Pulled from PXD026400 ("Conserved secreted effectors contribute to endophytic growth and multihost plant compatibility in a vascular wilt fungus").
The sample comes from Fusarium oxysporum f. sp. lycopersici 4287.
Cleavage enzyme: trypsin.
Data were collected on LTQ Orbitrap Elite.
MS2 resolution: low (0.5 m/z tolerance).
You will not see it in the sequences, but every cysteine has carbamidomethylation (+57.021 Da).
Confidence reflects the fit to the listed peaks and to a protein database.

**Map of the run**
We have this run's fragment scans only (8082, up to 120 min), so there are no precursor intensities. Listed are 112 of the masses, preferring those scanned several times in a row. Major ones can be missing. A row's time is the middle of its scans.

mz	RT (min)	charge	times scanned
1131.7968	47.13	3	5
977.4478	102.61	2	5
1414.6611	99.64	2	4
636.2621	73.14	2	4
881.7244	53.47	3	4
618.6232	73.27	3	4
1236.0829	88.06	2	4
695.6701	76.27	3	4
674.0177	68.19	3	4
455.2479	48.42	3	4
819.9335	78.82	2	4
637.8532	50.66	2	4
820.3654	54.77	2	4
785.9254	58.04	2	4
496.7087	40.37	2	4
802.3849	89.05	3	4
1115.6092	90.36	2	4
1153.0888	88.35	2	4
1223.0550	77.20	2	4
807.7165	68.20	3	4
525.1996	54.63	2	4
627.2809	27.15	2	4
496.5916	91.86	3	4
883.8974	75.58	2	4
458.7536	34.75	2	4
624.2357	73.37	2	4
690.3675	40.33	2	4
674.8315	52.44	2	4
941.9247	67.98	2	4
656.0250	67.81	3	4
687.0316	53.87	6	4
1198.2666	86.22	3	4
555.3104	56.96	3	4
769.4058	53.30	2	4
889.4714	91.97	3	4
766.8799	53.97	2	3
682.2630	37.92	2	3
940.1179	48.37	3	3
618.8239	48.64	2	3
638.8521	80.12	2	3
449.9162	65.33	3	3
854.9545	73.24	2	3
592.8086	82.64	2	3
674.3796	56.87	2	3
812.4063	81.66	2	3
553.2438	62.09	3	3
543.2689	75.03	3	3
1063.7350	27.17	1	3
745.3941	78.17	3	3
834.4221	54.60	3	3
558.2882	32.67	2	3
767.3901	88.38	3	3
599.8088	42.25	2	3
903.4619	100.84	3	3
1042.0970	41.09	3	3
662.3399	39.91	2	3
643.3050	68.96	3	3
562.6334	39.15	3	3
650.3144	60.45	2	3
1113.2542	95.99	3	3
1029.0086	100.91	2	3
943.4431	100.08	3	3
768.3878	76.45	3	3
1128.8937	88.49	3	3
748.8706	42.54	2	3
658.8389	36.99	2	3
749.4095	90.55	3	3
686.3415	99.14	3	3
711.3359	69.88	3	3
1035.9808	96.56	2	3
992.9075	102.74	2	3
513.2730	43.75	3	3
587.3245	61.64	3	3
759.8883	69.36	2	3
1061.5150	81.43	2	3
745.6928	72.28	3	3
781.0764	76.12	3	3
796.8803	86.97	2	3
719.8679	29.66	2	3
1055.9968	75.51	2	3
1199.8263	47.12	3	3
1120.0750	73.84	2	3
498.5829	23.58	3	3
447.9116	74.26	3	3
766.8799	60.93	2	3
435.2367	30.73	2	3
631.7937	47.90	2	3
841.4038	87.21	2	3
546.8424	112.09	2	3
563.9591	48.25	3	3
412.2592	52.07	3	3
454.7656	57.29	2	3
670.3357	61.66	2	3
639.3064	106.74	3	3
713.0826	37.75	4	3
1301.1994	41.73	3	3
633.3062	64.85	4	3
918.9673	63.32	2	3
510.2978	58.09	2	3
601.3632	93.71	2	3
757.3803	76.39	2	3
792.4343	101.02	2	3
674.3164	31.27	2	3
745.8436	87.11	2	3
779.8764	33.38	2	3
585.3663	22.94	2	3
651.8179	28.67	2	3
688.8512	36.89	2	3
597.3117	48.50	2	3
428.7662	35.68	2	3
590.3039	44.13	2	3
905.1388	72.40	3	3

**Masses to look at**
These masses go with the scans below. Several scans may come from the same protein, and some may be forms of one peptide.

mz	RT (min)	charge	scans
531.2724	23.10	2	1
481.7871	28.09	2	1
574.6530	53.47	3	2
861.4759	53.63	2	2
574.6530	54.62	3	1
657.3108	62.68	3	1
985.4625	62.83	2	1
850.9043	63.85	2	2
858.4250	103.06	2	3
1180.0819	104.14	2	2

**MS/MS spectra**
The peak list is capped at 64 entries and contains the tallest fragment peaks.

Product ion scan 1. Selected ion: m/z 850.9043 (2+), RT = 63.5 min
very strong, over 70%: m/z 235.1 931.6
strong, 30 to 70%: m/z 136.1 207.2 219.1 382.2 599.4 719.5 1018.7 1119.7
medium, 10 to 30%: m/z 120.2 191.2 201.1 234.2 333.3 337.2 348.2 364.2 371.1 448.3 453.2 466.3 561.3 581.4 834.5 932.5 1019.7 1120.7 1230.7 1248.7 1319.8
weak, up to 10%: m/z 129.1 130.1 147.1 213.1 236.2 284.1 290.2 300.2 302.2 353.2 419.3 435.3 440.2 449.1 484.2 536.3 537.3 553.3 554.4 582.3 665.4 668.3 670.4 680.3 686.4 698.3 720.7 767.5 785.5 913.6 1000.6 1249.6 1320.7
Explained peaks:
- y1, 147.1
- y2, 234.2
- y3, 333.3
- y4, 448.3
- y5, 561.3
- y7, 719.5
- y8, 834.5
- y9, 931.6
- y9^2, 466.3
- y10, 1018.7
- y11, 1119.7
- y12, 1248.7
- y13, 1319.8
- b2, 235.1
- b3, 382.2
- b4, 453.2
- b5, 582.3
- y1-H2O, 129.1
- y9-H2O, 913.6
- y10-H2O, 1000.6
- y12-H2O, 1230.7
- b3-H2O, 364.2
- b4-H2O, 435.3
- b6-H2O, 665.4
- a2, 207.2
- immonium F, 120.2
- y4 isotope, 449.1
- y7 isotope, 720.7
- y9 isotope, 932.5
- y10 isotope, 1019.7
- y11 isotope, 1120.7
- y12 isotope, 1249.6
- y13 isotope, 1320.7
Peptide candidates:
* YAFAETSPDGTLDVSK: 99%
From: chitinase (FOXG_10034, A0A0J9VDI4)

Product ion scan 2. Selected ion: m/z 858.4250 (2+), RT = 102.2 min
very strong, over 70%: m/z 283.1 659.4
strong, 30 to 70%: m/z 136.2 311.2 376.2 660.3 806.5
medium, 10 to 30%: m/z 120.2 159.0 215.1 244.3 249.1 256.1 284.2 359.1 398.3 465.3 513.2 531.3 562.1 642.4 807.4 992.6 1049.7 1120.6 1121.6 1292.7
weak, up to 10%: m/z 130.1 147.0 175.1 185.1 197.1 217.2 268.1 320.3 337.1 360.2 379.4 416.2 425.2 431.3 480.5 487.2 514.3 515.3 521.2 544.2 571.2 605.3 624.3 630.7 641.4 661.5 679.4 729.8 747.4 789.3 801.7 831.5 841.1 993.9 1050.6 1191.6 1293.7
Explained peaks:
- y3, 376.2
- y5, 659.4
- y6, 806.5
- y8, 992.6
- y9, 1049.7
- y10, 1120.6
- y11, 1191.6
- y12, 1292.7
- b2, 311.2
- y1-NH3, 130.1
- y2-H2O, 244.3
- y3-NH3, 359.1
- y4-H2O, 544.2
- y5-H2O, 641.4
- y5-NH3, 642.4
- a2, 283.1
- immonium Y, 136.2
- immonium W, 159.0
- y5 isotope, 660.3
- y6 isotope, 807.4
- y9 isotope, 1050.6
- y10 isotope, 1121.6
- y12 isotope, 1293.7
Peptide candidates:
* FYITAAGSVFPWNDK: 99%
From: chitinase (FOXG_10034, A0A0J9VDI4)

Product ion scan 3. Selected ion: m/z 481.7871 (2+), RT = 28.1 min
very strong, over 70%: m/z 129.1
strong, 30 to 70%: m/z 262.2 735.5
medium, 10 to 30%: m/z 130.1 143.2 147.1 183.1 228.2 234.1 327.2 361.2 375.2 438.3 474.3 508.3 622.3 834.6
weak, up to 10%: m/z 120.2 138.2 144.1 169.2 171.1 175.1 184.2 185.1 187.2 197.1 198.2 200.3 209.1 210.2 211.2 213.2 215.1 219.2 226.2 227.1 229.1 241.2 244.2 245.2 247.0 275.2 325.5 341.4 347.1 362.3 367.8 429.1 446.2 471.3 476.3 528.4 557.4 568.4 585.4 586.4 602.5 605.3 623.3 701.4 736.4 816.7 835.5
Explained peaks:
- y1, 147.1
- y2, 262.2
- y3, 361.2
- y4, 508.3
- y5, 622.3
- y6, 735.5
- y7, 834.6
- b2, 228.2
- b3, 341.4
- b5, 602.5
- b6, 701.4
- y1-H2O, 129.1
- y2-H2O, 244.2
- y2-NH3, 245.2
- y5-NH3, 605.3
- b2-H2O, 210.2
- b2-NH3, 211.2
- b4-NH3, 438.3
- b5-NH3, 585.4
- a2, 200.3
- immonium F, 120.2
- y3 isotope, 362.3
- b5-NH3 isotope, 586.4
- y5 isotope, 623.3
- y6 isotope, 736.4
- y7 isotope, 835.5
Peptide candidates:
* KVINFVDK: 99%
From: chitinase (FOXG_10034, A0A0J9VDI4)

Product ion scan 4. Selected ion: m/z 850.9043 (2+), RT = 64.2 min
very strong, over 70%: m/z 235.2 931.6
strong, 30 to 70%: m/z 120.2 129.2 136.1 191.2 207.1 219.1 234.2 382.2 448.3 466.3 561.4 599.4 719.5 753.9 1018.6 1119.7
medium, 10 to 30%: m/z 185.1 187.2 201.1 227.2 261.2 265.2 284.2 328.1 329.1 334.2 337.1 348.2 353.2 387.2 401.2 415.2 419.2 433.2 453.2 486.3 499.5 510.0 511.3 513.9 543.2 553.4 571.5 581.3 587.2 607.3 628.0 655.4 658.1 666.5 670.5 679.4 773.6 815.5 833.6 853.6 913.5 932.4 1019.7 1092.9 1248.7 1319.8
The same precursor as scan 1. Recurring here: that scan's y5, y7, y9, y9^2, y10, y11, y12 and y13.
Explained peaks:
- y2, 234.2
- y4, 448.3
- y5, 561.4
- y7, 719.5
- y9, 931.6
- y9^2, 466.3
- y10, 1018.6
- y10^2, 510.0
- y11, 1119.7
- y12, 1248.7
- y13, 1319.8
- b2, 235.2
- b3, 382.2
- b4, 453.2
- y1-H2O, 129.2
- y9-H2O, 913.5
- a2, 207.1
- a6, 655.4
- immonium F, 120.2
- y10 isotope, 1019.7
Peptide candidates:
* YAFAETSPDGTLDVSK: 99%
From: chitinase (FOXG_10034, A0A0J9VDI4)

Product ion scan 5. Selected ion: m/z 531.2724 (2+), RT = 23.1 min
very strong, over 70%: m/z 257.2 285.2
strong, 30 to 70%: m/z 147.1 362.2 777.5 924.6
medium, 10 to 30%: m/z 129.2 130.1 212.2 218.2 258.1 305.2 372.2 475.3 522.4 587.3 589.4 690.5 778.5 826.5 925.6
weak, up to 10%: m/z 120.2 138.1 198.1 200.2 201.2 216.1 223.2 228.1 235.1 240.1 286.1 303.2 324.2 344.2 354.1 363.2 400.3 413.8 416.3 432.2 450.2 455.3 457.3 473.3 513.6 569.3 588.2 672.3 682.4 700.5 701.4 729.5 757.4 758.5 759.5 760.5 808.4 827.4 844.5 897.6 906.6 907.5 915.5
Explained peaks:
- y1, 147.1
- y2, 218.2
- y3, 305.2
- y4, 362.2
- y5, 475.3
- y6, 589.4
- y7, 690.5
- y8, 777.5
- y9, 924.6
- b2, 285.2
- b3, 372.2
- b4, 473.3
- b5, 587.3
- b6, 700.5
- b7, 757.4
- b8, 844.5
- b9, 915.5
- y1-H2O, 129.2
- y2-H2O, 200.2
- y5-H2O, 457.3
- y8-H2O, 759.5
- y9-H2O, 906.6
- b3-H2O, 354.1
- b4-H2O, 455.3
- b5-H2O, 569.3
- b6-H2O, 682.4
- b8-H2O, 826.5
- b9-H2O, 897.6
- a2, 257.2
- a3, 344.2
- a6 or y7-H2O, 672.3
- parent-H2O^2, 522.4
- immonium F, 120.2
- y4 isotope, 363.2
- b5 isotope, 588.2
- b6 isotope, 701.4
- b7 isotope, 758.5
- y8 isotope, 778.5
- y9 isotope, 925.6
Peptide candidates:
* HFSTNIGSAK: 99%
From: chitinase (FOXG_10034, A0A0J9VDI4)

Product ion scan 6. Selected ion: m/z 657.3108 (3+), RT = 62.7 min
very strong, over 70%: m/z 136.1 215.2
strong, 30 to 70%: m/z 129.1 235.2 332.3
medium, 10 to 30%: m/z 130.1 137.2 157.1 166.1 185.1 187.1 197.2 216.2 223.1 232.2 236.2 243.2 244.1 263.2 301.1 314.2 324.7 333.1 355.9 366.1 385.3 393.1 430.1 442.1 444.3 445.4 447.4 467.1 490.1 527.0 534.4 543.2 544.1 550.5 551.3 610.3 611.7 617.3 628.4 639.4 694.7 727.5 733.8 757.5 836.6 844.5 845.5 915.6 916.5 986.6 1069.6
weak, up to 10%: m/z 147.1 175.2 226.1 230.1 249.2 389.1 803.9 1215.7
Explained peaks:
- y1, 147.1
- y3, 332.3
- y4, 447.4
- y5, 610.3
- y6, 757.5
- y7, 844.5
- y8, 915.6
- y9, 986.6
- y11, 1215.7
- y13^2, 733.8
- b2, 243.2
- y1-H2O, 129.1
- y2-NH3, 187.1
- a2, 215.2
- immonium Y, 136.1
Peptide candidates:
* EIYVSYDNAASFYDKGK: 99%
From: chitinase (FOXG_10034, A0A0J9VDI4)

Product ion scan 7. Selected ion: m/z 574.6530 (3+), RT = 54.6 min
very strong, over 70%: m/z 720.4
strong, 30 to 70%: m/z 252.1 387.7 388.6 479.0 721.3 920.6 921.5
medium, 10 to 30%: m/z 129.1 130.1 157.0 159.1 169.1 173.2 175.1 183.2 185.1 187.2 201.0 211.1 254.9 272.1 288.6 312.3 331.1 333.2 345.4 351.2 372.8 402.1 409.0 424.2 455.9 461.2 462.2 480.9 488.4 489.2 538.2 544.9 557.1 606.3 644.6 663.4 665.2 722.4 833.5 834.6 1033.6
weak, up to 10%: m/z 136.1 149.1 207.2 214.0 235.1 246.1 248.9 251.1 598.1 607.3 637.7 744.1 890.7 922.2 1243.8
Explained peaks:
- y1, 175.1
- y5, 606.3
- y6, 663.4
- y7, 720.4
- y8, 833.5
- y9, 920.6
- y9^2, 461.2
- y10, 1033.6
- y12, 1243.8
- b2, 252.1
- b3, 351.2
- b6^2, 345.4
- b7^2, 402.1
- b2-NH3, 235.1
- immonium W, 159.1
- y7 isotope, 721.3
- y9 isotope, 921.5
Peptide candidates:
* HNVKPLISIGGWTGSR: 99%
From: chitinase (FOXG_10034, A0A0J9VDI4)

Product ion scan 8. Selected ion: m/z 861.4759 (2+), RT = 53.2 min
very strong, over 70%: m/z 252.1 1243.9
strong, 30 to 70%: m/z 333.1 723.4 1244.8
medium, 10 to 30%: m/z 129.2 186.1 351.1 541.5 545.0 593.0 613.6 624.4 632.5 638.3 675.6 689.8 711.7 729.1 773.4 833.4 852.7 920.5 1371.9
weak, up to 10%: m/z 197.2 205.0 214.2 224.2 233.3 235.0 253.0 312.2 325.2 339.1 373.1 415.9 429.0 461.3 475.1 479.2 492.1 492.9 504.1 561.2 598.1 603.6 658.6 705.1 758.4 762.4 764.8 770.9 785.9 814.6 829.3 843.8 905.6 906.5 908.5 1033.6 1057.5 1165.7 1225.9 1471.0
The same neutral mass as scan 7, at another charge. Shared peaks include that scan's b2, b3, y8, y9, y10 and y12.
Explained peaks:
- y8, 833.4
- y9, 920.5
- y10, 1033.6
- y12, 1243.9
- y13, 1371.9
- y14, 1471.0
- b2, 252.1
- b3, 351.1
- b4, 479.2
- y12-H2O, 1225.9
- y12-H2O^2, 613.6
- b2-NH3, 235.0
- b3-H2O, 333.1
- b4-H2O, 461.3
- a2, 224.2
- parent-H2O^2, 852.7
- y12 isotope, 1244.8
Peptide candidates:
* HNVKPLISIGGWTGSR: 90%
From: chitinase (FOXG_10034, A0A0J9VDI4)

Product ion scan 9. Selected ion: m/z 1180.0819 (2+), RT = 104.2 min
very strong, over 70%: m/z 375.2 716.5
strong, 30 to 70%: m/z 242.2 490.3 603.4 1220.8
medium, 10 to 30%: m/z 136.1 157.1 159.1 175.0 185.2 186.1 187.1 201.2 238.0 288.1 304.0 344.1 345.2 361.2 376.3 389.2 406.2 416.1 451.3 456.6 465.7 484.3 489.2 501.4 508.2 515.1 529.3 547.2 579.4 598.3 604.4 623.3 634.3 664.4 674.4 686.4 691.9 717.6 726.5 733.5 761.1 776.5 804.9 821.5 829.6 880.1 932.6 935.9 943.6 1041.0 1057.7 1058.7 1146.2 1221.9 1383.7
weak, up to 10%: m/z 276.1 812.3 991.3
Explained peaks:
- y1, 175.0
- y3, 375.2
- y4, 490.3
- y5, 603.4
- y6, 716.5
- y7, 829.6
- y8, 943.6
- y9, 1057.7
- y10, 1220.8
- y14^2, 761.1
- b2, 185.2
- b3, 242.2
- b4, 389.2
- b6, 547.2
- b6-H2O, 529.3
- b8-H2O, 821.5
- a4, 361.2
- a2 or y1-H2O, 157.1
- immonium Y, 136.1
- y3 isotope, 376.3
- y5 isotope, 604.4
- y6 isotope, 717.6
- y9 isotope, 1058.7
- y10 isotope, 1221.9
Peptide candidates:
* LAGFGTYEAGGDYNNILIDSIR: 99%
From: chitinase (FOXG_10034, A0A0J9VDI4)

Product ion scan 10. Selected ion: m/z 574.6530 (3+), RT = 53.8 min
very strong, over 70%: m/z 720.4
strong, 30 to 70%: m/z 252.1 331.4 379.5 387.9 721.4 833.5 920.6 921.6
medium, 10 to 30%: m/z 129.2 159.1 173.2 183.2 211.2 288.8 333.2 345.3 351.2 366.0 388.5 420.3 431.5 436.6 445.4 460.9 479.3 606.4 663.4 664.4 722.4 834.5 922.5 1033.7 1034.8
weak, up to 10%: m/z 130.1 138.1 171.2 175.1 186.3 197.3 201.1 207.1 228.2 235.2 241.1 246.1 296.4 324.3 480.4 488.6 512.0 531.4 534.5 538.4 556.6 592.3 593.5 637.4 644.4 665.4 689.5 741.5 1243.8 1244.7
The same precursor as scan 7. Recurring here: that scan's y5, y6, y7, y8, y9, y9^2, y10 and y12.
Explained peaks:
- y1, 175.1
- y4, 420.3
- y5, 606.4
- y6, 663.4
- y7, 720.4
- y8, 833.5
- y9, 920.6
- y9^2, 460.9
- y10, 1033.7
- y12, 1243.8
- b2, 252.1
- b3, 351.2
- b4, 479.3
- b5^2, 288.8
- b6, 689.5
- b6^2, 345.3
- b8^2, 445.4
- b2-NH3, 235.2
- b3-H2O, 333.2
- immonium W, 159.1
- y6 isotope, 664.4
- y7 isotope, 721.4
- y8 isotope, 834.5
- y9 isotope, 921.6
- y10 isotope, 1034.8
Peptide candidates:
* HNVKPLISIGGWTGSR: 99%
From: chitinase (FOXG_10034, A0A0J9VDI4)

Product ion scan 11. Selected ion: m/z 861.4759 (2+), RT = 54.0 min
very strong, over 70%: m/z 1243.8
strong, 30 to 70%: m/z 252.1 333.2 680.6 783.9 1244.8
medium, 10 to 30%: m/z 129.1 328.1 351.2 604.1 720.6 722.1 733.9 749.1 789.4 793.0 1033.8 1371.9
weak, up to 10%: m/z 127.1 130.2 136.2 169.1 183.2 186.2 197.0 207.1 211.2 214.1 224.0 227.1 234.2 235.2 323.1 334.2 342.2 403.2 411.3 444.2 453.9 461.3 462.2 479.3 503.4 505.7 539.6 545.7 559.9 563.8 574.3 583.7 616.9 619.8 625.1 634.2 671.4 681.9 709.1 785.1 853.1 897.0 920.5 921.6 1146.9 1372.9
The same precursor as scan 8. Shared peaks include that scan's b2, b3, b4, y9, y10, y12 and y13.
Explained peaks:
- y7, 720.6
- y9, 920.5
- y10, 1033.8
- y12, 1243.8
- y13, 1371.9
- y15^2, 793.0
- b2, 252.1
- b3, 351.2
- b4, 479.3
- y4-NH3, 403.2
- b2-H2O, 234.2
- b2-NH3, 235.2
- b3-H2O, 333.2
- b4-H2O, 461.3
- b6-H2O, 671.4
- b14-H2O^2, 722.1
- y9 isotope, 921.6
- y12 isotope, 1244.8
- y13 isotope, 1372.9
Peptide candidates:
* HNVKPLISIGGWTGSR: 99%
From: chitinase (FOXG_10034, A0A0J9VDI4)

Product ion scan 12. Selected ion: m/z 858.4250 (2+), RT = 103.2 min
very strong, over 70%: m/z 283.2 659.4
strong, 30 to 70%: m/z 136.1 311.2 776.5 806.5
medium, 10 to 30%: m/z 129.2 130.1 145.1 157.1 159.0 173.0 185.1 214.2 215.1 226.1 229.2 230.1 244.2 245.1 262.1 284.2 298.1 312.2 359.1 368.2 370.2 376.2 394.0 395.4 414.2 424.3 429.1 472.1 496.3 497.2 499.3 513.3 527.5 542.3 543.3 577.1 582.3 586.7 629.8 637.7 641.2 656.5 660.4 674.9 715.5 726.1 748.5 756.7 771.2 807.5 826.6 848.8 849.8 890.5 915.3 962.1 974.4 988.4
The same precursor as scan 2. Recurring here: scan 2's b2, y3, y5 and y6.
Explained peaks:
- y2, 262.1
- y3, 376.2
- y5, 659.4
- y6, 806.5
- b2, 311.2
- b3, 424.3
- y1-H2O, 129.2
- y2-H2O, 244.2
- a2, 283.2
- immonium Y, 136.1
- immonium W, 159.0
- y5 isotope, 660.4
- y6 isotope, 807.5
Peptide candidates:
* FYITAAGSVFPWNDK: 99%
From: chitinase (FOXG_10034, A0A0J9VDI4)

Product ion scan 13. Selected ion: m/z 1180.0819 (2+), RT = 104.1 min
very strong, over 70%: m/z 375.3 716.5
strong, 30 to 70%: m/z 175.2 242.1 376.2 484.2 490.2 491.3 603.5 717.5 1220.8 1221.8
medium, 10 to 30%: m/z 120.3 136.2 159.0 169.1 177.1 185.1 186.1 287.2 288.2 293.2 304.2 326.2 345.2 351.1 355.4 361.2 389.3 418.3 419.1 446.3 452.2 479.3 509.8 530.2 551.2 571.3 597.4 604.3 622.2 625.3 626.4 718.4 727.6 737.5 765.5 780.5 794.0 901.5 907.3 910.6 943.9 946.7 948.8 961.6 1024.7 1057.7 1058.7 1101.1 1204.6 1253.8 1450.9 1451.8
The same precursor as scan 9 and at about the same time. Recurring here: that scan's b4, y1, y3, y4, y5, y6, y9 and y10.
Explained peaks:
- y1, 175.2
- y2, 288.2
- y3, 375.3
- y4, 490.2
- y5, 603.5
- y6, 716.5
- y9, 1057.7
- y10, 1220.8
- b2, 185.1
- b3, 242.1
- b4, 389.3
- b5, 446.3
- a4, 361.2
- a5, 418.3
- immonium F, 120.3
- immonium Y, 136.2
- y3 isotope, 376.2
- y6 isotope, 717.5
Peptide candidates:
* LAGFGTYEAGGDYNNILIDSIR: 99%
From: chitinase (FOXG_10034, A0A0J9VDI4)

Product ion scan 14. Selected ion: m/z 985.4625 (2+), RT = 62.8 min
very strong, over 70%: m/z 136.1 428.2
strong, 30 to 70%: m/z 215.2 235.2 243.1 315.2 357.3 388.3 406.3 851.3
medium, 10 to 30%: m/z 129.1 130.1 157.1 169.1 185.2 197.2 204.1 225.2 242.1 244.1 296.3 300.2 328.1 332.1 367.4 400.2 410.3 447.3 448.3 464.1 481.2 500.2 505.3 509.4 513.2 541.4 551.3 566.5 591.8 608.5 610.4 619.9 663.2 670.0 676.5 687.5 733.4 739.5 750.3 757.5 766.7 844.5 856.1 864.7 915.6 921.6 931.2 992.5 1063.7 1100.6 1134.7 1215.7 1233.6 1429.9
The same neutral mass as scan 6, in a different charge state and at about the same time. Shared peaks include that scan's b2, y4, y5, y6, y7, y8, y11 and y13^2.
Explained peaks:
- y2, 204.1
- y4, 447.3
- y5, 610.4
- y6, 757.5
- y7, 844.5
- y8, 915.6
- y10, 1100.6
- y11, 1215.7
- y11^2, 608.5
- y13^2, 733.4
- y15^2, 864.7
- b2, 243.1
- b3, 406.3
- b4, 505.3
- y1-H2O, 129.1
- y6-H2O, 739.5
- b2-H2O, 225.2
- b3-H2O, 388.3
- a2, 215.2
- immonium Y, 136.1
Peptide candidates:
* EIYVSYDNAASFYDKGK: 99%
From: chitinase (FOXG_10034, A0A0J9VDI4)

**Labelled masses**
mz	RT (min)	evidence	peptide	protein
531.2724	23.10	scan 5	HFSTNIGSAK	chitinase (A0A0J9VDI4)
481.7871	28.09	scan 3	KVINFVDK	chitinase (A0A0J9VDI4)
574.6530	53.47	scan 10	HNVKPLISIGGWTGSR	chitinase (A0A0J9VDI4)
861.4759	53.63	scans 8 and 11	HNVKPLISIGGWTGSR	chitinase (A0A0J9VDI4)
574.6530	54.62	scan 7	HNVKPLISIGGWTGSR	chitinase (A0A0J9VDI4)
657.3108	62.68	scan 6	EIYVSYDNAASFYDKGK	chitinase (A0A0J9VDI4)
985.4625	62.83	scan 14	EIYVSYDNAASFYDKGK	chitinase (A0A0J9VDI4)
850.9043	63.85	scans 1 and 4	YAFAETSPDGTLDVSK	chitinase (A0A0J9VDI4)
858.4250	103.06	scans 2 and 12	FYITAAGSVFPWNDK	chitinase (A0A0J9VDI4)
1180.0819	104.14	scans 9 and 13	LAGFGTYEAGGDYNNILIDSIR	chitinase (A0A0J9VDI4)

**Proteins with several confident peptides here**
- Scans 1, 2, 3, 4, 5, 6, 7, 8, 9, 10, 11, 12, 13 and 14: 7 peptides of chitinase (FOXG_10034, A0A0J9VDI4). These scans cover residues 62-77, 93-118, 126-133, 180-194, 367-383 and 390-411 of its 417 residues.